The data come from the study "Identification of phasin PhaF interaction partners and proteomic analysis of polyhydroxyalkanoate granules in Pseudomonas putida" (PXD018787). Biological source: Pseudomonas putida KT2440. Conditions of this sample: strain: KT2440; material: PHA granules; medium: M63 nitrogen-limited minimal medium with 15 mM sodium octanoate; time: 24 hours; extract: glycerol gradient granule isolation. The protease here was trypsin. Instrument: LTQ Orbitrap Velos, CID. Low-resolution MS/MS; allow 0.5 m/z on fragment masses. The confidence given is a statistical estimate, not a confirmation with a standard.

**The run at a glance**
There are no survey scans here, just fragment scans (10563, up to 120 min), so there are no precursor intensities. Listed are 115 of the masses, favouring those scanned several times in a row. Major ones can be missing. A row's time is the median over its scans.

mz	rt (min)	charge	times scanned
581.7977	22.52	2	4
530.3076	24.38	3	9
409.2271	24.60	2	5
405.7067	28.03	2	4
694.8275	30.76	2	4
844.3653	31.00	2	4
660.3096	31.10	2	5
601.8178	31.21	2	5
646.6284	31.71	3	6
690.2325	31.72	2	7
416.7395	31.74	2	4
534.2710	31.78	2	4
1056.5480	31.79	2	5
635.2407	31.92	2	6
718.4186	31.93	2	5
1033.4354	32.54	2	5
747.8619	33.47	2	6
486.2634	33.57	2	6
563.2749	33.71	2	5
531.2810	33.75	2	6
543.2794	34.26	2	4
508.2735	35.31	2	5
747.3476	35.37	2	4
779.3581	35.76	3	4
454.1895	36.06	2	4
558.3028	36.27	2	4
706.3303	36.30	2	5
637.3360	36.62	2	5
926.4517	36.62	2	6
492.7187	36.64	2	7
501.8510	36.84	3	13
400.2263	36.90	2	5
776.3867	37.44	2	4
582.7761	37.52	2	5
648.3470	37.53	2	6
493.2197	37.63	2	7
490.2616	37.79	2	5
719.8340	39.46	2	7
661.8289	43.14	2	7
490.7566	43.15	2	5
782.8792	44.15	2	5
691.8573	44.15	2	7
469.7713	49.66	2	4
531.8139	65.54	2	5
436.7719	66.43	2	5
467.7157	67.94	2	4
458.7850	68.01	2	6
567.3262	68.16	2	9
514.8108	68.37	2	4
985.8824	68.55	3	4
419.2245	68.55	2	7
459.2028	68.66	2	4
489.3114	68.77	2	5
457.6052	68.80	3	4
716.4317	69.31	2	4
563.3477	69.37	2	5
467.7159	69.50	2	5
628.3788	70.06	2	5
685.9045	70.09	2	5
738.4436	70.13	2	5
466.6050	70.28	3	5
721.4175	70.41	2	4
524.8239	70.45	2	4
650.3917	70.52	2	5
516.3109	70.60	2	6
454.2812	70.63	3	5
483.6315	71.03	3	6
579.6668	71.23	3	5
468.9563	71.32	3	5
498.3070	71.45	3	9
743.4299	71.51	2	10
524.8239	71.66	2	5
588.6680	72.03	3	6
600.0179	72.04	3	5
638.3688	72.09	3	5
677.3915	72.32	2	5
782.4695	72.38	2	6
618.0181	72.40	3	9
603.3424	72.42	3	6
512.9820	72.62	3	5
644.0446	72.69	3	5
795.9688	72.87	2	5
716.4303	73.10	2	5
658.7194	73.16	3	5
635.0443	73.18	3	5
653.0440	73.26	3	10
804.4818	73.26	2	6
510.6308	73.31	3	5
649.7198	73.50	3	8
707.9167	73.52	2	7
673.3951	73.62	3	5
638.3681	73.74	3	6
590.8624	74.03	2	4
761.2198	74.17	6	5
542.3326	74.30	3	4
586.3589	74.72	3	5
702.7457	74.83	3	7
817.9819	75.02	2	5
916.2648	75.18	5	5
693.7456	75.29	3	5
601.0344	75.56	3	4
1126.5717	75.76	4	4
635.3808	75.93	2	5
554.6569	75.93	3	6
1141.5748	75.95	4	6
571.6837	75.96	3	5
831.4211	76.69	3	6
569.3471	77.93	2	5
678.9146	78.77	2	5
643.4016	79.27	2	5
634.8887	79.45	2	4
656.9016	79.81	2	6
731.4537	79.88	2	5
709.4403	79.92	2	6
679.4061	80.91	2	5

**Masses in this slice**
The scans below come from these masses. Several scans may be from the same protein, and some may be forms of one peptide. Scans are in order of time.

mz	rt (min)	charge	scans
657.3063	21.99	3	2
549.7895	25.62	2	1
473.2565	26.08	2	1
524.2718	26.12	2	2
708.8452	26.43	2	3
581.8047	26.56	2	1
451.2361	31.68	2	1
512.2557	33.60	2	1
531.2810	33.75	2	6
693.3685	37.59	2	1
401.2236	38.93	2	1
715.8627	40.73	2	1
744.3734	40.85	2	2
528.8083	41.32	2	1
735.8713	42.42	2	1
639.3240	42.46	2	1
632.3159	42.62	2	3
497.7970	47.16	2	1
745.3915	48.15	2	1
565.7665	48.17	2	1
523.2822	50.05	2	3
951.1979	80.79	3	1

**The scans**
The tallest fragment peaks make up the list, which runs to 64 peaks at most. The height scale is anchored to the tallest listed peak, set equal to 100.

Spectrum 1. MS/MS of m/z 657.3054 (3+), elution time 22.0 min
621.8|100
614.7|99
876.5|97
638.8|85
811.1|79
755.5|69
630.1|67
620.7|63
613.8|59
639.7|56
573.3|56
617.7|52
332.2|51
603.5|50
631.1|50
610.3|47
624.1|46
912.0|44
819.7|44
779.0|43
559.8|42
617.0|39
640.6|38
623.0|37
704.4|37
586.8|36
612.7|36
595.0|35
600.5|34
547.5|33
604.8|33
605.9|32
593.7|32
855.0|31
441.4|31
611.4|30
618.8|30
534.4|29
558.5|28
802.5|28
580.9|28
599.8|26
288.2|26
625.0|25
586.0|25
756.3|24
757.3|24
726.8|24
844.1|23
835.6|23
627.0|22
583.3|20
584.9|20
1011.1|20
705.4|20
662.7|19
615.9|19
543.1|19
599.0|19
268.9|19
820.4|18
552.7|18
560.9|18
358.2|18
Best candidate: M[+15.9949]ALEGKDDNEM[+15.9949]GTTAVKK
Reliability: near certain
Could also be: none close
Annotation:
621.8|100 (?)
614.7|99 (?)
876.5|97 (b8 or y16(2+))
638.8|85 (?)
811.1|79 (?)
755.5|69 (y14(2+))
630.1|67 (?)
620.7|63 (?)
613.8|59 (?)
639.7|56 (?)
573.3|56 (?)
617.7|52 (?)
332.2|51 (b3)
603.5|50 (?)
631.1|50 (?)
610.3|47 (?)
624.1|46 (?)
912.0|44 (y17(2+))
819.7|44 (?)
779.0|43 (?)
559.8|42 (?)
617.0|39 (?)
640.6|38 (?)
623.0|37 (?)
704.4|37 (y7)
586.8|36 (?)
612.7|36 (?)
595.0|35 (?)
600.5|34 (?)
547.5|33 (?)
604.8|33 (?)
605.9|32 (?)
593.7|32 (?)
855.0|31 (?)
441.4|31 (?)
611.4|30 (?)
618.8|30 (?)
534.4|29 (?)
558.5|28 (?)
802.5|28 (?)
580.9|28 (?)
599.8|26 (?)
288.2|26 (?)
625.0|25 (?)
586.0|25 (?)
756.3|24 (?)
757.3|24 (?)
726.8|24 (y13(2+))
844.1|23 (?)
835.6|23 (?)
627.0|22 (?)
583.3|20 (?)
584.9|20 (y16(3+))
1011.1|20 (?)
705.4|20 (y7+i)
662.7|19 (y12(2+) or b12(2+))
615.9|19 (?)
543.1|19 (?)
599.0|19 (?)
268.9|19 (?)
820.4|18 (?)
552.7|18 (?)
560.9|18 (?)
358.2|18 (?)

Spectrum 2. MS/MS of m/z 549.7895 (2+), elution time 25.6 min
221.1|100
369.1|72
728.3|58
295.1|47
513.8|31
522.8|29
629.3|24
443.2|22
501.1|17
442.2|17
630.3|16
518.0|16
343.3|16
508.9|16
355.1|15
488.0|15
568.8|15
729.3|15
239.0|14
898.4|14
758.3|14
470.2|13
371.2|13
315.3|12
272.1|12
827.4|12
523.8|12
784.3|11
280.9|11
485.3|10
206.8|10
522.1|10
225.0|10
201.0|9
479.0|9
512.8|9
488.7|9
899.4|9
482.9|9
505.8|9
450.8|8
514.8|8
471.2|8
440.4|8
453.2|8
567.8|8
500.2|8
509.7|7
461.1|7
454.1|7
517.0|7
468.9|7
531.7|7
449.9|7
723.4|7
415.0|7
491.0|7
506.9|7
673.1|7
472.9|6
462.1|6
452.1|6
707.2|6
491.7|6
Best candidate: AEAVVENAPAK
Reliability: near certain
Could also be: none close
Annotation:
221.1|100 (?)
369.1|72 (?)
728.3|58 (y7)
295.1|47 (?)
513.8|31 (?)
522.8|29 (?)
629.3|24 (y6)
443.2|22 (?)
501.1|17 (?)
442.2|17 (?)
630.3|16 (?)
518.0|16 (?)
343.3|16 (?)
508.9|16 (?)
355.1|15 (?)
488.0|15 (?)
568.8|15 (?)
729.3|15 (y7+i)
239.0|14 (?)
898.4|14 (y9)
758.3|14 (?)
470.2|13 (b5)
371.2|13 (b4)
315.3|12 (y3 or y6(2+))
272.1|12 (b3)
827.4|12 (y8)
523.8|12 (?)
784.3|11 (b8)
280.9|11 (?)
485.3|10 (?)
206.8|10 (?)
522.1|10 (?)
225.0|10 (?)
201.0|9 (b2)
479.0|9 (?)
512.8|9 (?)
488.7|9 (?)
899.4|9 (y9+i)
482.9|9 (?)
505.8|9 (?)
450.8|8 (?)
514.8|8 (?)
471.2|8 (?)
440.4|8 (?)
453.2|8 (b5-NH3)
567.8|8 (?)
500.2|8 (y5)
509.7|7 (?)
461.1|7 (?)
454.1|7 (?)
517.0|7 (?)
468.9|7 (?)
531.7|7 (?)
449.9|7 (y9(2+))
723.4|7 (?)
415.0|7 (?)
491.0|7 (?)
506.9|7 (?)
673.1|7 (?)
472.9|6 (?)
462.1|6 (?)
452.1|6 (?)
707.2|6 (?)
491.7|6 (?)

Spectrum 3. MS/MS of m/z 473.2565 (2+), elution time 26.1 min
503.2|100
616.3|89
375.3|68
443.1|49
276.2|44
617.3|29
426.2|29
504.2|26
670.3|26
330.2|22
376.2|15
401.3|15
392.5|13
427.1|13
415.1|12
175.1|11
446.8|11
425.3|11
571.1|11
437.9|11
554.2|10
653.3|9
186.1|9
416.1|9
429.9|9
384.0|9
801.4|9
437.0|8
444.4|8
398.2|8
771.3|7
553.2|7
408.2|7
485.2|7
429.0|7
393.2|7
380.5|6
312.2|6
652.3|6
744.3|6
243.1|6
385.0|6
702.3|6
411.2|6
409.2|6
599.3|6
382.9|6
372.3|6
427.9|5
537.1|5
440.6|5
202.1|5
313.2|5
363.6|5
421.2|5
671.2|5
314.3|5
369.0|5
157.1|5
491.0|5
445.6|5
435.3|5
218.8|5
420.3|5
Best candidate: SGGQLQVTR
Reliability: near certain
Could also be: none close
Annotation:
503.2|100 (y4)
616.3|89 (y5)
375.3|68 (y3)
443.1|49 (b5)
276.2|44 (y2)
617.3|29 (y5+i)
426.2|29 (b5-NH3)
504.2|26 (y4+i)
670.3|26 (b7)
330.2|22 (b4)
376.2|15 (y3+i)
401.3|15 (y7(2+))
392.5|13 (?)
427.1|13 (?)
415.1|12 (?)
175.1|11 (y1)
446.8|11 (?)
425.3|11 (b5-H2O)
571.1|11 (b6)
437.9|11 (?)
554.2|10 (b6-NH3)
653.3|9 (b7-NH3)
186.1|9 (?)
416.1|9 (?)
429.9|9 (y8(2+))
384.0|9 (?)
801.4|9 (y7)
437.0|8 (?)
444.4|8 (?)
398.2|8 (?)
771.3|7 (b8)
553.2|7 (b6-H2O)
408.2|7 (?)
485.2|7 (y4-H2O)
429.0|7 (?)
393.2|7 (?)
380.5|6 (?)
312.2|6 (b4-H2O)
652.3|6 (b7-H2O)
744.3|6 (y6)
243.1|6 (?)
385.0|6 (?)
702.3|6 (?)
411.2|6 (?)
409.2|6 (?)
599.3|6 (y5-NH3)
382.9|6 (?)
372.3|6 (?)
427.9|5 (?)
537.1|5 (?)
440.6|5 (?)
202.1|5 (b3)
313.2|5 (?)
363.6|5 (?)
421.2|5 (?)
671.2|5 (b7+i)
314.3|5 (?)
369.0|5 (?)
157.1|5 (y1-H2O)
491.0|5 (?)
445.6|5 (?)
435.3|5 (?)
218.8|5 (?)
420.3|5 (?)

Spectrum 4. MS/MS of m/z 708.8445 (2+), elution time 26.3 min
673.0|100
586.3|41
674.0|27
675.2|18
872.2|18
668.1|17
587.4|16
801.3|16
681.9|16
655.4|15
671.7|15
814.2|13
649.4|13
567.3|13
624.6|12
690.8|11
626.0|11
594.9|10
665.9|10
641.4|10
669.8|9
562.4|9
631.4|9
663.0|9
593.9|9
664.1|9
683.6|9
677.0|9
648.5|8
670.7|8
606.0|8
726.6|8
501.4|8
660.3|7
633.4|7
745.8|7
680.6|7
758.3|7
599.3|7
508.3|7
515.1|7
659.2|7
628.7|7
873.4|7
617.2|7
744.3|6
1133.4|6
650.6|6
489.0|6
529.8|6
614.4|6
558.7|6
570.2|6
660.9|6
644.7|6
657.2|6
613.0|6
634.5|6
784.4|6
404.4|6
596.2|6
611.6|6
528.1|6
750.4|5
Best candidate: VLANM[+15.9949]AQSPQEGR
Reliability: near certain
Could also be: none close
Annotation:
673.0|100 (y6)
586.3|41 (y5)
674.0|27 (y6+i)
675.2|18 (?)
872.2|18 (y8)
668.1|17 (?)
587.4|16 (y5+i)
801.3|16 (y7)
681.9|16 (?)
655.4|15 (?)
671.7|15 (?)
814.2|13 (b8-NH3)
649.4|13 (?)
567.3|13 (y10(2+))
624.6|12 (?)
690.8|11 (?)
626.0|11 (?)
594.9|10 (?)
665.9|10 (?)
641.4|10 (?)
669.8|9 (?)
562.4|9 (?)
631.4|9 (?)
663.0|9 (?)
593.9|9 (?)
664.1|9 (?)
683.6|9 (?)
677.0|9 (?)
648.5|8 (?)
670.7|8 (?)
606.0|8 (?)
726.6|8 (?)
501.4|8 (?)
660.3|7 (?)
633.4|7 (?)
745.8|7 (?)
680.6|7 (?)
758.3|7 (?)
599.3|7 (b6-NH3)
508.3|7 (?)
515.1|7 (?)
659.2|7 (y12(2+))
628.7|7 (?)
873.4|7 (?)
617.2|7 (?)
744.3|6 (b7)
1133.4|6 (y10)
650.6|6 (?)
489.0|6 (y4)
529.8|6 (?)
614.4|6 (?)
558.7|6 (?)
570.2|6 (?)
660.9|6 (?)
644.7|6 (?)
657.2|6 (?)
613.0|6 (?)
634.5|6 (?)
784.4|6 (?)
404.4|6 (?)
596.2|6 (?)
611.6|6 (?)
528.1|6 (b5-NH3)
750.4|5 (?)

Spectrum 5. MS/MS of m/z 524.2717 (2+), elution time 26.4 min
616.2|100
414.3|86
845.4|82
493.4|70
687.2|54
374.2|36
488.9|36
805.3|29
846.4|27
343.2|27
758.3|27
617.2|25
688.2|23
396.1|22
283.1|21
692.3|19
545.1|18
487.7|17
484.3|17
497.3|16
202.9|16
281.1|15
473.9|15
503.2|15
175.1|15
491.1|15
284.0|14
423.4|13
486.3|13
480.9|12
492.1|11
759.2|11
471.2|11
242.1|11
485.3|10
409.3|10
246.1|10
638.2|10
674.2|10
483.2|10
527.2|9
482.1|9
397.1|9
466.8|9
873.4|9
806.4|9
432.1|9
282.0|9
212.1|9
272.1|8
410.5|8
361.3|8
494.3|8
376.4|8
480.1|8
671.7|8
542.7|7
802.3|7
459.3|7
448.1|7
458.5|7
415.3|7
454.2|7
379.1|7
Best candidate: TTSAALEQAR
Reliability: near certain
Could also be: none close
Annotation:
616.2|100 (y5)
414.3|86 (?)
845.4|82 (y8)
493.4|70 (?)
687.2|54 (y6)
374.2|36 (y3)
488.9|36 (?)
805.3|29 (?)
846.4|27 (y8+i)
343.2|27 (?)
758.3|27 (y7)
617.2|25 (y5+i)
688.2|23 (y6+i)
396.1|22 (?)
283.1|21 (?)
692.3|19 (?)
545.1|18 (b6)
487.7|17 (?)
484.3|17 (?)
497.3|16 (?)
202.9|16 (?)
281.1|15 (?)
473.9|15 (y9(2+))
503.2|15 (y4)
175.1|15 (y1)
491.1|15 (?)
284.0|14 (?)
423.4|13 (?)
486.3|13 (?)
480.9|12 (?)
492.1|11 (?)
759.2|11 (y7+i)
471.2|11 (?)
242.1|11 (?)
485.3|10 (?)
409.3|10 (?)
246.1|10 (y2)
638.2|10 (?)
674.2|10 (b7)
483.2|10 (?)
527.2|9 (b6-H2O)
482.1|9 (?)
397.1|9 (?)
466.8|9 (?)
873.4|9 (b9)
806.4|9 (?)
432.1|9 (b5)
282.0|9 (?)
212.1|9 (?)
272.1|8 (b3-H2O)
410.5|8 (?)
361.3|8 (?)
494.3|8 (?)
376.4|8 (?)
480.1|8 (?)
671.7|8 (?)
542.7|7 (?)
802.3|7 (b8)
459.3|7 (?)
448.1|7 (?)
458.5|7 (?)
415.3|7 (?)
454.2|7 (?)
379.1|7 (?)

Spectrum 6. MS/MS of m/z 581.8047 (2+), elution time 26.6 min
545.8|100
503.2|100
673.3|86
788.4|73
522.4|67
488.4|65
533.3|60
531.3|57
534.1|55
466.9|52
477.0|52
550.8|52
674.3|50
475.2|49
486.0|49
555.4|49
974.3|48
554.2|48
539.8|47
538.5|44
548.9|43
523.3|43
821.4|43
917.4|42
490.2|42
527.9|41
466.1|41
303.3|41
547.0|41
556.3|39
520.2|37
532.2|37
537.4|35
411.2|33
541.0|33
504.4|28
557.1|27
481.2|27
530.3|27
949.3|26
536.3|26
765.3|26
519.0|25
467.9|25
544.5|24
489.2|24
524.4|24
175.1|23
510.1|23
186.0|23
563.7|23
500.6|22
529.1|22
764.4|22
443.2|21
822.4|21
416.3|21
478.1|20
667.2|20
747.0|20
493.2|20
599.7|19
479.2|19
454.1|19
Best candidate: TSGEDVASLKR
Reliability: near certain
Could also be: none close
Annotation:
545.8|100 (?)
503.2|100 (y4)
673.3|86 (y6)
788.4|73 (y7)
522.4|67 (?)
488.4|65 (?)
533.3|60 (?)
531.3|57 (y10(2+))
534.1|55 (?)
466.9|52 (?)
477.0|52 (?)
550.8|52 (?)
674.3|50 (y6+i)
475.2|49 (?)
486.0|49 (?)
555.4|49 (?)
974.3|48 (y9)
554.2|48 (?)
539.8|47 (?)
538.5|44 (?)
548.9|43 (?)
523.3|43 (?)
821.4|43 (?)
917.4|42 (y8)
490.2|42 (b5)
527.9|41 (?)
466.1|41 (?)
303.3|41 (?)
547.0|41 (?)
556.3|39 (?)
520.2|37 (?)
532.2|37 (?)
537.4|35 (?)
411.2|33 (?)
541.0|33 (?)
504.4|28 (y4+i)
557.1|27 (?)
481.2|27 (?)
530.3|27 (?)
949.3|26 (?)
536.3|26 (?)
765.3|26 (?)
519.0|25 (?)
467.9|25 (?)
544.5|24 (?)
489.2|24 (?)
524.4|24 (?)
175.1|23 (y1)
510.1|23 (?)
186.0|23 (?)
563.7|23 (?)
500.6|22 (?)
529.1|22 (?)
764.4|22 (?)
443.2|21 (?)
822.4|21 (?)
416.3|21 (y3)
478.1|20 (?)
667.2|20 (?)
747.0|20 (?)
493.2|20 (?)
599.7|19 (?)
479.2|19 (?)
454.1|19 (?)

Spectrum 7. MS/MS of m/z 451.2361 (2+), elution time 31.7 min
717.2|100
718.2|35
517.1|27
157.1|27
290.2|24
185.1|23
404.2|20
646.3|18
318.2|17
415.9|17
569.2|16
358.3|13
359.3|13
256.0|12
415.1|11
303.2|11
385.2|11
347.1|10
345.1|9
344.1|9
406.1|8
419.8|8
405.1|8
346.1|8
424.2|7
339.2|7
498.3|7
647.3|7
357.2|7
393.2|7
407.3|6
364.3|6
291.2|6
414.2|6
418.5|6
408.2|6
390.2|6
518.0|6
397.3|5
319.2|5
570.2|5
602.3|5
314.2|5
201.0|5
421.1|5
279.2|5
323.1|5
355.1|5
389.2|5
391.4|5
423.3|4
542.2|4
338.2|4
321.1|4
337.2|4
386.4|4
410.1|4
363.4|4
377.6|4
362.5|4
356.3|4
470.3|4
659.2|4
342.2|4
Best candidate: AIAELNDR
Reliability: near certain
Could also be: none close
Annotation:
717.2|100 (y6)
718.2|35 (y6+i)
517.1|27 (y4)
157.1|27 (a2 or y1-H2O)
290.2|24 (y2)
185.1|23 (b2)
404.2|20 (y3)
646.3|18 (y5)
318.2|17 (?)
415.9|17 (y7(2+))
569.2|16 (?)
358.3|13 (?)
359.3|13 (?)
256.0|12 (b3)
415.1|11 (?)
303.2|11 (?)
385.2|11 (b4)
347.1|10 (?)
345.1|9 (?)
344.1|9 (?)
406.1|8 (?)
419.8|8 (?)
405.1|8 (y3+i)
346.1|8 (?)
424.2|7 (?)
339.2|7 (?)
498.3|7 (b5)
647.3|7 (y5+i)
357.2|7 (a4)
393.2|7 (?)
407.3|6 (?)
364.3|6 (?)
291.2|6 (?)
414.2|6 (?)
418.5|6 (?)
408.2|6 (?)
390.2|6 (?)
518.0|6 (y4+i)
397.3|5 (?)
319.2|5 (?)
570.2|5 (?)
602.3|5 (?)
314.2|5 (?)
201.0|5 (?)
421.1|5 (?)
279.2|5 (?)
323.1|5 (?)
355.1|5 (?)
389.2|5 (?)
391.4|5 (?)
423.3|4 (?)
542.2|4 (?)
338.2|4 (?)
321.1|4 (?)
337.2|4 (?)
386.4|4 (?)
410.1|4 (?)
363.4|4 (?)
377.6|4 (?)
362.5|4 (?)
356.3|4 (?)
470.3|4 (?)
659.2|4 (?)
342.2|4 (?)

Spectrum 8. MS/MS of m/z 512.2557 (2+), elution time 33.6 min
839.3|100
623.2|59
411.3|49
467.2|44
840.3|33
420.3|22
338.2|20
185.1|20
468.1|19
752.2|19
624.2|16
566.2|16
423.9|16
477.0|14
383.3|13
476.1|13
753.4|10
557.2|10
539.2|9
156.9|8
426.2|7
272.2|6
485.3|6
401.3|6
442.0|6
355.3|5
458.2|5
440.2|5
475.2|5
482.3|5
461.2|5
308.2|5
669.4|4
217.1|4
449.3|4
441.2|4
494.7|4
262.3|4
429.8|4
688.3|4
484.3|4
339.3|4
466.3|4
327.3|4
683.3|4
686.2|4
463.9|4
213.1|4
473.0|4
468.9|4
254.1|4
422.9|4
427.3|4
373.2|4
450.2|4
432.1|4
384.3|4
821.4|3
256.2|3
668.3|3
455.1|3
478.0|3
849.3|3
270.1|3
Best candidate: ALSEGVEYR
Reliability: near certain
Could also be: none close
Annotation:
839.3|100 (y7)
623.2|59 (y5)
411.3|49 (y7-H2O(2+))
467.2|44 (y3)
840.3|33 (y7+i)
420.3|22 (y7(2+))
338.2|20 (y2)
185.1|20 (b2)
468.1|19 (y3+i)
752.2|19 (y6)
624.2|16 (y5+i)
566.2|16 (y4)
423.9|16 (?)
477.0|14 (y8(2+))
383.3|13 (b4-H2O)
476.1|13 (?)
753.4|10 (y6+i)
557.2|10 (b6)
539.2|9 (b6-H2O)
156.9|8 (?)
426.2|7 (?)
272.2|6 (b3)
485.3|6 (?)
401.3|6 (?)
442.0|6 (?)
355.3|5 (?)
458.2|5 (b5)
440.2|5 (b5-H2O)
475.2|5 (?)
482.3|5 (?)
461.2|5 (?)
308.2|5 (?)
669.4|4 (?)
217.1|4 (?)
449.3|4 (?)
441.2|4 (?)
494.7|4 (?)
262.3|4 (?)
429.8|4 (?)
688.3|4 (?)
484.3|4 (?)
339.3|4 (?)
466.3|4 (?)
327.3|4 (?)
683.3|4 (?)
686.2|4 (b7)
463.9|4 (?)
213.1|4 (?)
473.0|4 (?)
468.9|4 (?)
254.1|4 (b3-H2O)
422.9|4 (?)
427.3|4 (?)
373.2|4 (?)
450.2|4 (?)
432.1|4 (?)
384.3|4 (b4-H2O+i)
821.4|3 (?)
256.2|3 (?)
668.3|3 (b7-H2O)
455.1|3 (?)
478.0|3 (?)
849.3|3 (b8)
270.1|3 (?)

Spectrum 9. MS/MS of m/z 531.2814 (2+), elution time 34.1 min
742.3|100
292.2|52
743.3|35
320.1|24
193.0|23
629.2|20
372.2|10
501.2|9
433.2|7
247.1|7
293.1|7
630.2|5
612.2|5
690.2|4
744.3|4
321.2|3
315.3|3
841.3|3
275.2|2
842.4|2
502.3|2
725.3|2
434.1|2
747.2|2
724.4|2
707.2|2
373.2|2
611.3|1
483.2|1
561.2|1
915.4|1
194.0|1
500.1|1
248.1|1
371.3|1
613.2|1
Best candidate: no reliable match

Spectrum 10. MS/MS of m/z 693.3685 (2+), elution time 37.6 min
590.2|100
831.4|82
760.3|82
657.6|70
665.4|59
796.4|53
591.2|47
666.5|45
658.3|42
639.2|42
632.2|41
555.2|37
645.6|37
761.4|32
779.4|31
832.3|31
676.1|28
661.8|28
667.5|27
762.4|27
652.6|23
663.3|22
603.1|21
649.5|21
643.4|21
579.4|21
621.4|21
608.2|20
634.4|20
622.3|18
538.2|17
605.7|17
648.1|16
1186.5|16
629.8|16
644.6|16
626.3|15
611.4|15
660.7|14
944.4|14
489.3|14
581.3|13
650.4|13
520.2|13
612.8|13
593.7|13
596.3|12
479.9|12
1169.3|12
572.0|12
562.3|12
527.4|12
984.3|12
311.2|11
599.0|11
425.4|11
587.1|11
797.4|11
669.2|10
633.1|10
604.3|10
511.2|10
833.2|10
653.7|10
Best candidate: AQQNLAGISEVQK
Reliability: near certain
Could also be: none close
Annotation:
590.2|100 (y5)
831.4|82 (y8)
760.3|82 (y7)
657.6|70 (?)
665.4|59 (?)
796.4|53 (b8)
591.2|47 (y5+i)
666.5|45 (?)
658.3|42 (y12(2+))
639.2|42 (?)
632.2|41 (?)
555.2|37 (b5)
645.6|37 (?)
761.4|32 (y7+i)
779.4|31 (?)
832.3|31 (y8+i)
676.1|28 (?)
661.8|28 (?)
667.5|27 (?)
762.4|27 (?)
652.6|23 (?)
663.3|22 (?)
603.1|21 (?)
649.5|21 (?)
643.4|21 (?)
579.4|21 (?)
621.4|21 (?)
608.2|20 (b6-H2O)
634.4|20 (?)
622.3|18 (?)
538.2|17 (b5-NH3)
605.7|17 (?)
648.1|16 (?)
1186.5|16 (y11)
629.8|16 (?)
644.6|16 (?)
626.3|15 (b6)
611.4|15 (?)
660.7|14 (?)
944.4|14 (y9)
489.3|14 (?)
581.3|13 (?)
650.4|13 (?)
520.2|13 (?)
612.8|13 (?)
593.7|13 (?)
596.3|12 (?)
479.9|12 (?)
1169.3|12 (?)
572.0|12 (?)
562.3|12 (?)
527.4|12 (?)
984.3|12 (?)
311.2|11 (?)
599.0|11 (?)
425.4|11 (?)
587.1|11 (?)
797.4|11 (b8+i)
669.2|10 (?)
633.1|10 (?)
604.3|10 (?)
511.2|10 (?)
833.2|10 (?)
653.7|10 (?)

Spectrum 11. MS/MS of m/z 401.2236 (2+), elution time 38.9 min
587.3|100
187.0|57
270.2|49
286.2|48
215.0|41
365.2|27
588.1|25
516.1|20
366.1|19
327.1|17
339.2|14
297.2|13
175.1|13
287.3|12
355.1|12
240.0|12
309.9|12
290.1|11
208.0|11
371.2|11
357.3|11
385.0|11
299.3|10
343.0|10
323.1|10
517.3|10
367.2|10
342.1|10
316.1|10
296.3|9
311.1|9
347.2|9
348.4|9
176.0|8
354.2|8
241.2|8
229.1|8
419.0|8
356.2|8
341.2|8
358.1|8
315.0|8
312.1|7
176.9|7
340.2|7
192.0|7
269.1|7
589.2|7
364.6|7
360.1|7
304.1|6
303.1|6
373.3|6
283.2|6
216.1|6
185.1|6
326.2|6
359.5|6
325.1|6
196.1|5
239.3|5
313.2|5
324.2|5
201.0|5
Best candidate: DVALIDR
Reliability: likely
Could also be: none close
Annotation:
587.3|100 (y5)
187.0|57 (a2)
270.2|49 (?)
286.2|48 (b3)
215.0|41 (b2)
365.2|27 (?)
588.1|25 (y5+i)
516.1|20 (y4)
366.1|19 (?)
327.1|17 (?)
339.2|14 (?)
297.2|13 (?)
175.1|13 (y1)
287.3|12 (?)
355.1|12 (?)
240.0|12 (?)
309.9|12 (?)
290.1|11 (y2)
208.0|11 (?)
371.2|11 (?)
357.3|11 (?)
385.0|11 (?)
299.3|10 (?)
343.0|10 (?)
323.1|10 (?)
517.3|10 (?)
367.2|10 (?)
342.1|10 (?)
316.1|10 (?)
296.3|9 (?)
311.1|9 (?)
347.2|9 (?)
348.4|9 (?)
176.0|8 (?)
354.2|8 (?)
241.2|8 (?)
229.1|8 (?)
419.0|8 (?)
356.2|8 (?)
341.2|8 (?)
358.1|8 (?)
315.0|8 (?)
312.1|7 (?)
176.9|7 (?)
340.2|7 (?)
192.0|7 (?)
269.1|7 (?)
589.2|7 (?)
364.6|7 (?)
360.1|7 (?)
304.1|6 (?)
303.1|6 (?)
373.3|6 (?)
283.2|6 (?)
216.1|6 (?)
185.1|6 (?)
326.2|6 (?)
359.5|6 (?)
325.1|6 (?)
196.1|5 (?)
239.3|5 (?)
313.2|5 (?)
324.2|5 (?)
201.0|5 (?)

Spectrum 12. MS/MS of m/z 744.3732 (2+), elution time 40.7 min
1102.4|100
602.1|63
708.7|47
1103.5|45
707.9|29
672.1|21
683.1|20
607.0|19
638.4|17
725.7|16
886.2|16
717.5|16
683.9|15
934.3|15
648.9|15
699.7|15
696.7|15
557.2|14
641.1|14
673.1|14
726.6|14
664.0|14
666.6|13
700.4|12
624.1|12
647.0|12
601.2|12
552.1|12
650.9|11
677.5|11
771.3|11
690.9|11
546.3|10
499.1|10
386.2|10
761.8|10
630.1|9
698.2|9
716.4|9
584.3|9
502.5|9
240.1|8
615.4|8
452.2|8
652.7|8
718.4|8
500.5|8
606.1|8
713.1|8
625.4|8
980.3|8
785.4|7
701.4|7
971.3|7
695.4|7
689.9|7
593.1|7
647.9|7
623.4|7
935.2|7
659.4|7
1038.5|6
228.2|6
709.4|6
Best candidate: ASVQPAYVDPE[+57.0215]VR
Reliability: toss-up
Could also be: ASVQPAYVD[+57.0215]PEVR - long shot
The peaks do not settle the modification site.
Annotation (best match):
1102.4|100 (y9)
602.1|63 (?)
708.7|47 (y12(2+))
1103.5|45 (y9+i)
707.9|29 (?)
672.1|21 (y5)
683.1|20 (?)
607.0|19 (?)
638.4|17 (?)
725.7|16 (?)
886.2|16 (?)
717.5|16 (?)
683.9|15 (?)
934.3|15 (y7)
648.9|15 (?)
699.7|15 (?)
696.7|15 (?)
557.2|14 (y4)
641.1|14 (?)
673.1|14 (?)
726.6|14 (?)
664.0|14 (?)
666.6|13 (?)
700.4|12 (?)
624.1|12 (?)
647.0|12 (?)
601.2|12 (?)
552.1|12 (?)
650.9|11 (?)
677.5|11 (?)
771.3|11 (y6)
690.9|11 (?)
546.3|10 (?)
499.1|10 (?)
386.2|10 (b4 or y6(2+))
761.8|10 (?)
630.1|9 (?)
698.2|9 (?)
716.4|9 (?)
584.3|9 (?)
502.5|9 (?)
240.1|8 (b3-H2O)
615.4|8 (?)
452.2|8 (?)
652.7|8 (?)
718.4|8 (?)
500.5|8 (?)
606.1|8 (?)
713.1|8 (?)
625.4|8 (?)
980.3|8 (?)
785.4|7 (?)
701.4|7 (?)
971.3|7 (?)
695.4|7 (?)
689.9|7 (?)
593.1|7 (?)
647.9|7 (?)
623.4|7 (?)
935.2|7 (y7+i)
659.4|7 (?)
1038.5|6 (?)
228.2|6 (?)
709.4|6 (?)

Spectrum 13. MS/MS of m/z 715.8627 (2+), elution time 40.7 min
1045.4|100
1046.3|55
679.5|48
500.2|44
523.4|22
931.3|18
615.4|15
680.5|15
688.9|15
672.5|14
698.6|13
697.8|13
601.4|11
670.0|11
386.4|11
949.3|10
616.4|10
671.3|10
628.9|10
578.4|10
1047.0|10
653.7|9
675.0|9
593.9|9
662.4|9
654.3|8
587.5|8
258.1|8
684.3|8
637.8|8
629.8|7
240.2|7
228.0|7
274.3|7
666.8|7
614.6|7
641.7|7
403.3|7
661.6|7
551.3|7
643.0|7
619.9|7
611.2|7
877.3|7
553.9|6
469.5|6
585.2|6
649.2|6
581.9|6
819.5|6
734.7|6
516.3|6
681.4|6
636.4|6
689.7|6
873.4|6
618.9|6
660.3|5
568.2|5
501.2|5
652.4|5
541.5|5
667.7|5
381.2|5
Best candidate: ASVQPAYVDPEVR
Reliability: near certain
Could also be: none close
Annotation:
1045.4|100 (y9)
1046.3|55 (y9+i)
679.5|48 (?)
500.2|44 (y4)
523.4|22 (y9(2+))
931.3|18 (b9)
615.4|15 (y5)
680.5|15 (?)
688.9|15 (?)
672.5|14 (?)
698.6|13 (?)
697.8|13 (?)
601.4|11 (?)
670.0|11 (?)
386.4|11 (?)
949.3|10 (?)
616.4|10 (?)
671.3|10 (?)
628.9|10 (?)
578.4|10 (y10-H2O(2+))
1047.0|10 (?)
653.7|9 (?)
675.0|9 (?)
593.9|9 (?)
662.4|9 (?)
654.3|8 (?)
587.5|8 (y10(2+))
258.1|8 (b3)
684.3|8 (?)
637.8|8 (?)
629.8|7 (?)
240.2|7 (b3-H2O)
228.0|7 (?)
274.3|7 (?)
666.8|7 (?)
614.6|7 (?)
641.7|7 (?)
403.3|7 (?)
661.6|7 (?)
551.3|7 (?)
643.0|7 (?)
619.9|7 (?)
611.2|7 (?)
877.3|7 (y7)
553.9|6 (?)
469.5|6 (?)
585.2|6 (?)
649.2|6 (?)
581.9|6 (?)
819.5|6 (?)
734.7|6 (?)
516.3|6 (?)
681.4|6 (?)
636.4|6 (?)
689.7|6 (?)
873.4|6 (?)
618.9|6 (?)
660.3|5 (?)
568.2|5 (?)
501.2|5 (y4+i)
652.4|5 (?)
541.5|5 (?)
667.7|5 (?)
381.2|5 (?)

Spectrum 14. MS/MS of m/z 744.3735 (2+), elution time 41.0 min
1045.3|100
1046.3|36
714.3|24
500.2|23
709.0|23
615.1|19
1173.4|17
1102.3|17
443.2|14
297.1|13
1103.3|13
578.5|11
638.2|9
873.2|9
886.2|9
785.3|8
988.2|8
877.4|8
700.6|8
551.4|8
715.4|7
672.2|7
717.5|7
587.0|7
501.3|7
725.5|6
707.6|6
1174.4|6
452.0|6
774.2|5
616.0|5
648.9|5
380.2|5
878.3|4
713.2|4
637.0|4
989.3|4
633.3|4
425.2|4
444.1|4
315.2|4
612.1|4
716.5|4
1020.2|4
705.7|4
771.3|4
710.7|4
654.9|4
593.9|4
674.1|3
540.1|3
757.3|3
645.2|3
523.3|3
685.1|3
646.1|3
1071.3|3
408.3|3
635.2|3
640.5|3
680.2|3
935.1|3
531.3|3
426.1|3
Relative to scan 13, this peptide measures about 57.02 Da heavier. Recurring here: that scan's y4, y5, y7 and y9. Shifted by that mass: scan 13's b3 to 315.2, b9 to 988.2.
Best candidate: [+57.0215]-ASVQPAYVDPEVR
Reliability: toss-up
Could also be: none close
Annotation:
1045.3|100 (y9)
1046.3|36 (y9+i)
714.3|24 (y6)
500.2|23 (y4)
709.0|23 (?)
615.1|19 (y5)
1173.4|17 (y10)
1102.3|17 (?)
443.2|14 (b4)
297.1|13 (b3-H2O)
1103.3|13 (?)
578.5|11 (?)
638.2|9 (?)
873.2|9 (b8)
886.2|9 (?)
785.3|8 (?)
988.2|8 (b9)
877.4|8 (y7)
700.6|8 (?)
551.4|8 (?)
715.4|7 (y6+i)
672.2|7 (?)
717.5|7 (?)
587.0|7 (?)
501.3|7 (y4+i)
725.5|6 (?)
707.6|6 (?)
1174.4|6 (y10+i)
452.0|6 (?)
774.2|5 (b7)
616.0|5 (y5+i)
648.9|5 (?)
380.2|5 (?)
878.3|4 (y7+i)
713.2|4 (?)
637.0|4 (?)
989.3|4 (b9+i)
633.3|4 (?)
425.2|4 (?)
444.1|4 (b4+i)
315.2|4 (b3)
612.1|4 (?)
716.5|4 (?)
1020.2|4 (?)
705.7|4 (?)
771.3|4 (?)
710.7|4 (?)
654.9|4 (?)
593.9|4 (?)
674.1|3 (?)
540.1|3 (b5)
757.3|3 (b7-NH3)
645.2|3 (?)
523.3|3 (?)
685.1|3 (?)
646.1|3 (?)
1071.3|3 (?)
408.3|3 (?)
635.2|3 (?)
640.5|3 (?)
680.2|3 (?)
935.1|3 (?)
531.3|3 (?)
426.1|3 (?)

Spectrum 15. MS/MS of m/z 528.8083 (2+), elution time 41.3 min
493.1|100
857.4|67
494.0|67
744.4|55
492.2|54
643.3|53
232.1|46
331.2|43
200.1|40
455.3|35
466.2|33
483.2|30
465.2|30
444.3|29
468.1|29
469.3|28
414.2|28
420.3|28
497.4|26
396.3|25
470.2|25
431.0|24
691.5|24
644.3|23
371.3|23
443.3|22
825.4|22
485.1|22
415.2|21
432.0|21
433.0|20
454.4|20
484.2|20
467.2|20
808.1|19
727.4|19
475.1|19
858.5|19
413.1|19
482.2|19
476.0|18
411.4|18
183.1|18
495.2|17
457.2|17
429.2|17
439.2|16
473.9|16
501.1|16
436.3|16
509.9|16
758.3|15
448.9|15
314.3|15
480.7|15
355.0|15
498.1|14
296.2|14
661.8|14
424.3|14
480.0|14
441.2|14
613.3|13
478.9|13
Best candidate: AQLTQALVGR
Reliability: near certain
Could also be: none close
Annotation:
493.1|100 (?)
857.4|67 (y8)
494.0|67 (?)
744.4|55 (y7)
492.2|54 (?)
643.3|53 (y6)
232.1|46 (y2)
331.2|43 (y3)
200.1|40 (b2)
455.3|35 (?)
466.2|33 (?)
483.2|30 (?)
465.2|30 (?)
444.3|29 (y4)
468.1|29 (?)
469.3|28 (?)
414.2|28 (b4)
420.3|28 (?)
497.4|26 (?)
396.3|25 (?)
470.2|25 (?)
431.0|24 (?)
691.5|24 (?)
644.3|23 (y6+i)
371.3|23 (?)
443.3|22 (?)
825.4|22 (b8)
485.1|22 (?)
415.2|21 (?)
432.0|21 (?)
433.0|20 (?)
454.4|20 (?)
484.2|20 (?)
467.2|20 (?)
808.1|19 (?)
727.4|19 (y7-NH3)
475.1|19 (?)
858.5|19 (y8+i)
413.1|19 (?)
482.2|19 (?)
476.0|18 (?)
411.4|18 (?)
183.1|18 (b2-NH3)
495.2|17 (?)
457.2|17 (?)
429.2|17 (?)
439.2|16 (?)
473.9|16 (?)
501.1|16 (?)
436.3|16 (?)
509.9|16 (?)
758.3|15 (?)
448.9|15 (?)
314.3|15 (?)
480.7|15 (?)
355.0|15 (?)
498.1|14 (?)
296.2|14 (b3-NH3)
661.8|14 (?)
424.3|14 (?)
480.0|14 (?)
441.2|14 (?)
613.3|13 (b6)
478.9|13 (?)

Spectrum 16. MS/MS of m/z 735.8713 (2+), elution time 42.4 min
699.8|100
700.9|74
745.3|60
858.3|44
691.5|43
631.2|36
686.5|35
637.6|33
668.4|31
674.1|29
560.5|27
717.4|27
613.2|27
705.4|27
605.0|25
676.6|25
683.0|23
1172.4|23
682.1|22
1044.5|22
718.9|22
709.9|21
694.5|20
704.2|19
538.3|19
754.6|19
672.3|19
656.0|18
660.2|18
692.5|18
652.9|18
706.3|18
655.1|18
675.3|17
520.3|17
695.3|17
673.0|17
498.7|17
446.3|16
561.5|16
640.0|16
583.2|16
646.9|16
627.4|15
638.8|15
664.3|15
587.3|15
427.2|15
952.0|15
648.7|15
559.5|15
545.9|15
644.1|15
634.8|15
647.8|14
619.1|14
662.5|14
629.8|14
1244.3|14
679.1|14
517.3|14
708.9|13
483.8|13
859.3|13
Best candidate: VQAQWINAQADAR
Reliability: near certain
Could also be: none close
Annotation:
699.8|100 (?)
700.9|74 (?)
745.3|60 (y7)
858.3|44 (y8)
691.5|43 (?)
631.2|36 (y6)
686.5|35 (y12(2+))
637.6|33 (?)
668.4|31 (?)
674.1|29 (?)
560.5|27 (?)
717.4|27 (?)
613.2|27 (b5)
705.4|27 (?)
605.0|25 (?)
676.6|25 (?)
683.0|23 (?)
1172.4|23 (y10)
682.1|22 (?)
1044.5|22 (y9)
718.9|22 (?)
709.9|21 (?)
694.5|20 (?)
704.2|19 (?)
538.3|19 (?)
754.6|19 (?)
672.3|19 (?)
656.0|18 (?)
660.2|18 (?)
692.5|18 (?)
652.9|18 (?)
706.3|18 (?)
655.1|18 (?)
675.3|17 (?)
520.3|17 (?)
695.3|17 (?)
673.0|17 (?)
498.7|17 (?)
446.3|16 (?)
561.5|16 (?)
640.0|16 (?)
583.2|16 (?)
646.9|16 (?)
627.4|15 (?)
638.8|15 (?)
664.3|15 (?)
587.3|15 (?)
427.2|15 (b4)
952.0|15 (?)
648.7|15 (?)
559.5|15 (?)
545.9|15 (?)
644.1|15 (?)
634.8|15 (?)
647.8|14 (?)
619.1|14 (?)
662.5|14 (?)
629.8|14 (?)
1244.3|14 (?)
679.1|14 (?)
517.3|14 (?)
708.9|13 (?)
483.8|13 (?)
859.3|13 (y8+i)

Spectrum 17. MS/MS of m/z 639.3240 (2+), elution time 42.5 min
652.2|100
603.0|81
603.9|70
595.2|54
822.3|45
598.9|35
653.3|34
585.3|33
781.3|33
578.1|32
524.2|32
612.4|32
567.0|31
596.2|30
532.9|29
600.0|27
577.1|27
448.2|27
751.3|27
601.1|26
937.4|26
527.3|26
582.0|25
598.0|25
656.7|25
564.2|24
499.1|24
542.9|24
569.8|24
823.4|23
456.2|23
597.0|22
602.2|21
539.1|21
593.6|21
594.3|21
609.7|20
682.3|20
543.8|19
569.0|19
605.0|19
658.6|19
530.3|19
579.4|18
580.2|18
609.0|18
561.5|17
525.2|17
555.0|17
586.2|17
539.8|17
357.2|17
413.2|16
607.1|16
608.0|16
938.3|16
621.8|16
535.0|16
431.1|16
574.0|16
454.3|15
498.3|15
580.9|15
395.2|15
Best candidate: LVQDAVGFDASR
Reliability: near certain
Could also be: none close
Annotation:
652.2|100 (y6)
603.0|81 (?)
603.9|70 (?)
595.2|54 (y5)
822.3|45 (y8)
598.9|35 (?)
653.3|34 (y6+i)
585.3|33 (?)
781.3|33 (?)
578.1|32 (?)
524.2|32 (?)
612.4|32 (?)
567.0|31 (?)
596.2|30 (?)
532.9|29 (?)
600.0|27 (?)
577.1|27 (?)
448.2|27 (y4)
751.3|27 (y7)
601.1|26 (?)
937.4|26 (y9)
527.3|26 (b5)
582.0|25 (?)
598.0|25 (?)
656.7|25 (?)
564.2|24 (?)
499.1|24 (?)
542.9|24 (?)
569.8|24 (?)
823.4|23 (y8+i)
456.2|23 (b4)
597.0|22 (?)
602.2|21 (?)
539.1|21 (?)
593.6|21 (?)
594.3|21 (?)
609.7|20 (?)
682.3|20 (?)
543.8|19 (?)
569.0|19 (?)
605.0|19 (?)
658.6|19 (?)
530.3|19 (?)
579.4|18 (?)
580.2|18 (?)
609.0|18 (?)
561.5|17 (?)
525.2|17 (?)
555.0|17 (?)
586.2|17 (?)
539.8|17 (?)
357.2|17 (?)
413.2|16 (?)
607.1|16 (?)
608.0|16 (?)
938.3|16 (y9+i)
621.8|16 (?)
535.0|16 (?)
431.1|16 (y4-NH3)
574.0|16 (?)
454.3|15 (?)
498.3|15 (?)
580.9|15 (?)
395.2|15 (?)

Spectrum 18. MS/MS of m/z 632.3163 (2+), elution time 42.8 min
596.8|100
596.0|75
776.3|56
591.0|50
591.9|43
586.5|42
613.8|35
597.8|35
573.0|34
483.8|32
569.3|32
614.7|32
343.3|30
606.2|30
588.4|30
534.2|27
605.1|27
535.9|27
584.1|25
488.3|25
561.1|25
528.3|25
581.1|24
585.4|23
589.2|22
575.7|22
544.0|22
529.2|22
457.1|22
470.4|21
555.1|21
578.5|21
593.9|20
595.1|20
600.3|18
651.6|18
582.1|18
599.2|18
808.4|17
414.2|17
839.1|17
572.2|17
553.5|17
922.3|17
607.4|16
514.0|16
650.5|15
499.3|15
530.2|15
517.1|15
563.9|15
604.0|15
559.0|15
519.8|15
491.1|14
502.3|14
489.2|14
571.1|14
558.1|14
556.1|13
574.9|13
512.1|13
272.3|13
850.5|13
Best candidate: SGETLFTANPAR
Reliability: very likely
Could also be: none close
Annotation:
596.8|100 (?)
596.0|75 (?)
776.3|56 (y7)
591.0|50 (?)
591.9|43 (?)
586.5|42 (?)
613.8|35 (?)
597.8|35 (?)
573.0|34 (?)
483.8|32 (?)
569.3|32 (?)
614.7|32 (?)
343.3|30 (y3)
606.2|30 (?)
588.4|30 (?)
534.2|27 (?)
605.1|27 (?)
535.9|27 (?)
584.1|25 (?)
488.3|25 (b5)
561.1|25 (?)
528.3|25 (y5)
581.1|24 (?)
585.4|23 (?)
589.2|22 (?)
575.7|22 (?)
544.0|22 (?)
529.2|22 (?)
457.1|22 (y4)
470.4|21 (b5-H2O)
555.1|21 (?)
578.5|21 (?)
593.9|20 (?)
595.1|20 (?)
600.3|18 (?)
651.6|18 (?)
582.1|18 (?)
599.2|18 (?)
808.4|17 (?)
414.2|17 (?)
839.1|17 (?)
572.2|17 (?)
553.5|17 (?)
922.3|17 (?)
607.4|16 (?)
514.0|16 (?)
650.5|15 (?)
499.3|15 (?)
530.2|15 (?)
517.1|15 (?)
563.9|15 (?)
604.0|15 (?)
559.0|15 (?)
519.8|15 (?)
491.1|14 (?)
502.3|14 (?)
489.2|14 (?)
571.1|14 (?)
558.1|14 (?)
556.1|13 (?)
574.9|13 (?)
512.1|13 (?)
272.3|13 (?)
850.5|13 (?)

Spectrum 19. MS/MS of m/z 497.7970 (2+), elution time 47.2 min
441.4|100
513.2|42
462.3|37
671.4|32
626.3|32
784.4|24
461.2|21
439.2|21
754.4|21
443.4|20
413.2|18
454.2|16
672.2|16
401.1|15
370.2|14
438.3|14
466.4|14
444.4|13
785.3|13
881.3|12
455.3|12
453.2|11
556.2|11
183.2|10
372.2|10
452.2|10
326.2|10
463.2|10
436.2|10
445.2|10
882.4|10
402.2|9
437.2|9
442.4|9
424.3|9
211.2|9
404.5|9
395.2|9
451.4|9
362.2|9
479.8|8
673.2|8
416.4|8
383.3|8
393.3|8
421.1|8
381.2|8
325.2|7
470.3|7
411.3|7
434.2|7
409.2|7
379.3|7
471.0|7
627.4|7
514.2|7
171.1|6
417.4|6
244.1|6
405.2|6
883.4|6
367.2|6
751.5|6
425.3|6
Best candidate: LPLDLAGAPK
Reliability: near certain
Could also be: none close
Annotation:
441.4|100 (y9(2+))
513.2|42 (?)
462.3|37 (?)
671.4|32 (y7)
626.3|32 (?)
784.4|24 (y8)
461.2|21 (?)
439.2|21 (b4)
754.4|21 (?)
443.4|20 (y5)
413.2|18 (?)
454.2|16 (?)
672.2|16 (y7+i)
401.1|15 (?)
370.2|14 (?)
438.3|14 (?)
466.4|14 (?)
444.4|13 (?)
785.3|13 (y8+i)
881.3|12 (y9)
455.3|12 (?)
453.2|11 (?)
556.2|11 (y6)
183.2|10 (a2)
372.2|10 (y4)
452.2|10 (?)
326.2|10 (?)
463.2|10 (?)
436.2|10 (?)
445.2|10 (?)
882.4|10 (?)
402.2|9 (?)
437.2|9 (?)
442.4|9 (?)
424.3|9 (?)
211.2|9 (b2)
404.5|9 (?)
395.2|9 (?)
451.4|9 (?)
362.2|9 (?)
479.8|8 (?)
673.2|8 (?)
416.4|8 (?)
383.3|8 (?)
393.3|8 (?)
421.1|8 (b4-H2O)
381.2|8 (?)
325.2|7 (?)
470.3|7 (?)
411.3|7 (a4)
434.2|7 (?)
409.2|7 (?)
379.3|7 (?)
471.0|7 (?)
627.4|7 (?)
514.2|7 (?)
171.1|6 (?)
417.4|6 (?)
244.1|6 (y2)
405.2|6 (?)
883.4|6 (?)
367.2|6 (?)
751.5|6 (b8)
425.3|6 (?)

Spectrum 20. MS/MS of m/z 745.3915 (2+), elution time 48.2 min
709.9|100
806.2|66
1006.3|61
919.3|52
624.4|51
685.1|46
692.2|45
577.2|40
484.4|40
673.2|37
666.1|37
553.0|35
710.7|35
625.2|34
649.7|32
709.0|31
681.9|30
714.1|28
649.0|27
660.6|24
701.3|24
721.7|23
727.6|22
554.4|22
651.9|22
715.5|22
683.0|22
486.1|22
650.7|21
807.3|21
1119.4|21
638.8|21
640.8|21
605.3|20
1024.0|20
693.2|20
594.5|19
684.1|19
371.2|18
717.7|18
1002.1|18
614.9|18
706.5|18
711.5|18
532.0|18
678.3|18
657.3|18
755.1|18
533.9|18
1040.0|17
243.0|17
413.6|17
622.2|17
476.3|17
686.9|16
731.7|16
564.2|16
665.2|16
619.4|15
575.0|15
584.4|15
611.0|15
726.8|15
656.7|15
Best candidate: LEQLSINDTSITR
Reliability: near certain
Could also be: none close
Annotation:
709.9|100 (?)
806.2|66 (y7)
1006.3|61 (y9)
919.3|52 (y8)
624.4|51 (y11(2+))
685.1|46 (?)
692.2|45 (y6)
577.2|40 (y5)
484.4|40 (?)
673.2|37 (?)
666.1|37 (?)
553.0|35 (?)
710.7|35 (?)
625.2|34 (?)
649.7|32 (?)
709.0|31 (?)
681.9|30 (?)
714.1|28 (?)
649.0|27 (?)
660.6|24 (?)
701.3|24 (?)
721.7|23 (?)
727.6|22 (?)
554.4|22 (?)
651.9|22 (?)
715.5|22 (?)
683.0|22 (?)
486.1|22 (?)
650.7|21 (?)
807.3|21 (y7+i)
1119.4|21 (y10)
638.8|21 (?)
640.8|21 (?)
605.3|20 (?)
1024.0|20 (?)
693.2|20 (y6+i)
594.5|19 (?)
684.1|19 (?)
371.2|18 (b3 or y3-H2O)
717.7|18 (?)
1002.1|18 (?)
614.9|18 (?)
706.5|18 (?)
711.5|18 (?)
532.0|18 (?)
678.3|18 (?)
657.3|18 (?)
755.1|18 (?)
533.9|18 (?)
1040.0|17 (?)
243.0|17 (b2)
413.6|17 (?)
622.2|17 (?)
476.3|17 (y4)
686.9|16 (?)
731.7|16 (?)
564.2|16 (?)
665.2|16 (?)
619.4|15 (?)
575.0|15 (?)
584.4|15 (?)
611.0|15 (?)
726.8|15 (?)
656.7|15 (?)

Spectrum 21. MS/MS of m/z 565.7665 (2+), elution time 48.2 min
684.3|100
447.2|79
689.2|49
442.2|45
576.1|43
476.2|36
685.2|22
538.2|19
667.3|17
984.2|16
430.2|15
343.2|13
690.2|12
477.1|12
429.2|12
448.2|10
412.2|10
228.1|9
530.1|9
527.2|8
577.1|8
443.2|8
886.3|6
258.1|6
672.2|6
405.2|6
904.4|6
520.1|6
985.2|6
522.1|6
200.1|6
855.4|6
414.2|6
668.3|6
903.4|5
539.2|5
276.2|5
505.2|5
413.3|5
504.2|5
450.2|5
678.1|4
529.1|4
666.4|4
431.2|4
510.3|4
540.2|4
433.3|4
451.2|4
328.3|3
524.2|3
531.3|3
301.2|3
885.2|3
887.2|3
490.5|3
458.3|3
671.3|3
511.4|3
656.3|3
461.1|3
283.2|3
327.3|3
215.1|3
Best candidate: no reliable match

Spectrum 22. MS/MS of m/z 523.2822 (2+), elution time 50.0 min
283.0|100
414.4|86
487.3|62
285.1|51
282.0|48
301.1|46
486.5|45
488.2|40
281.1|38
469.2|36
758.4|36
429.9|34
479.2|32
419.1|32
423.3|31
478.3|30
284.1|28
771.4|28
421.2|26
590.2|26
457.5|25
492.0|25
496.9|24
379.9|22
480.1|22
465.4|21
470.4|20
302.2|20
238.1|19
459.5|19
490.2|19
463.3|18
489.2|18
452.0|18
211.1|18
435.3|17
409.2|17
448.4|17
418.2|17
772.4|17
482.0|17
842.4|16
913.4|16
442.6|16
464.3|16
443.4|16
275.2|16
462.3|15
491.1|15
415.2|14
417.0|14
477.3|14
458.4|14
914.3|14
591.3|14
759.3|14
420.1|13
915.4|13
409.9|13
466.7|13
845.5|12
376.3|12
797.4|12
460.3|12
Best candidate: none found

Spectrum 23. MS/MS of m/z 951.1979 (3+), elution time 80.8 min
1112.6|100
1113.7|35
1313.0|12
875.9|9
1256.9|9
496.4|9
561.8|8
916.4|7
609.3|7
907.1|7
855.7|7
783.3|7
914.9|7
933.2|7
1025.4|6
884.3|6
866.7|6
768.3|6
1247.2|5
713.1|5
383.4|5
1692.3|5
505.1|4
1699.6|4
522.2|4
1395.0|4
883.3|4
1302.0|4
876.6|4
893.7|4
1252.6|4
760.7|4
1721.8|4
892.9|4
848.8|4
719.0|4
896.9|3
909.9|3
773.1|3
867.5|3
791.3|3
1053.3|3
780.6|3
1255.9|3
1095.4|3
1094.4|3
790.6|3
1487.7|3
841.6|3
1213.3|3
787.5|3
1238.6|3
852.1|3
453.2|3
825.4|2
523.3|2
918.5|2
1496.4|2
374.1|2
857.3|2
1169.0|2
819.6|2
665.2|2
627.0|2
Best candidate: no peptide assigned

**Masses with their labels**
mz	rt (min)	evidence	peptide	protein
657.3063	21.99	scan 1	M[+15.9949]ALEGKDDNEM[+15.9949]GTTAVKK	tufB (or a close relative)
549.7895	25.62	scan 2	AEAVVENAPAK	fliF
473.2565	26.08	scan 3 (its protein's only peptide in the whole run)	SGGQLQVTR	sohB (rests on one peptide)
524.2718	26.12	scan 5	TTSAALEQAR	Efflux membrane fusion protein, RND family (Q88CK6)
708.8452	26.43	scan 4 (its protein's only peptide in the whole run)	VLANM[+15.9949]AQSPQEGR	Flagellar synthesis regulator, putative ATPase (Q88EW0) (rests on one peptide)
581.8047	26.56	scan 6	TSGEDVASLKR	sdhA
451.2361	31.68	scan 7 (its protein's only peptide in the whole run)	AIAELNDR	1-acyl-sn-glycerol-3-phosphate acyltransferase (Q88RS1) (rests on one peptide)
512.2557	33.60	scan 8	ALSEGVEYR	sdhA
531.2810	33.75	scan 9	unassigned	-
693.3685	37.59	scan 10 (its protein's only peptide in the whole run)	AQQNLAGISEVQK	Lipoprotein (Q88NK3) (rests on one peptide)
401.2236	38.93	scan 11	DVALIDR (uncertain)	Efflux membrane fusion protein, RND family (Q88CK6), if the peptide is right
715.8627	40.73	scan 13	ASVQPAYVDPEVR	petA
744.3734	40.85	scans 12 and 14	[+57.0215]-ASVQPAYVDPEVR (uncertain)	petA, if the peptide is right
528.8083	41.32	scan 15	AQLTQALVGR	Bacterial virulence domain-containing protein (Q88NK6)
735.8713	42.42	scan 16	VQAQWINAQADAR	Efflux membrane fusion protein, RND family (Q88CK6)
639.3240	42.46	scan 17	LVQDAVGFDASR	fliF
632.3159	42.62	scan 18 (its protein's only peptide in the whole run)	SGETLFTANPAR	mrcA (rests on one peptide)
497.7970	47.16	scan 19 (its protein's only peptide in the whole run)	LPLDLAGAPK	ABC transporter, ATP-binding protein (Q88HZ1) (rests on one peptide)
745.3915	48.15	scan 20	LEQLSINDTSITR	Bacterial virulence domain-containing protein (Q88NK6)
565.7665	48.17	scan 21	unassigned	-
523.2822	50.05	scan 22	unassigned	-
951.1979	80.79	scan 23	unassigned	-

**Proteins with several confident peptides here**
- Scans 2 and 17: 2 peptides of Flagellar M-ring protein (fliF, Q88ET4). These scans cover residues 2-12 and 446-457 of its 592 residues.
- Scans 5 and 16: 2 peptides of Efflux membrane fusion protein, RND family (PP_5174, Q88CK6). These scans cover residues 105-117 and 142-151 of its 355 residues. Scan 11 may belong here too.
- Scans 6 and 8: 2 peptides of Succinate dehydrogenase flavoprotein subunit (sdhA, Q88FA7). These scans cover residues 424-432 and 453-463 of its 590 residues.
- Scans 15 and 20: 2 peptides of Bacterial virulence domain-containing protein (PP_1201, Q88NK6). These scans cover residues 36-48 and 204-213 of its 430 residues.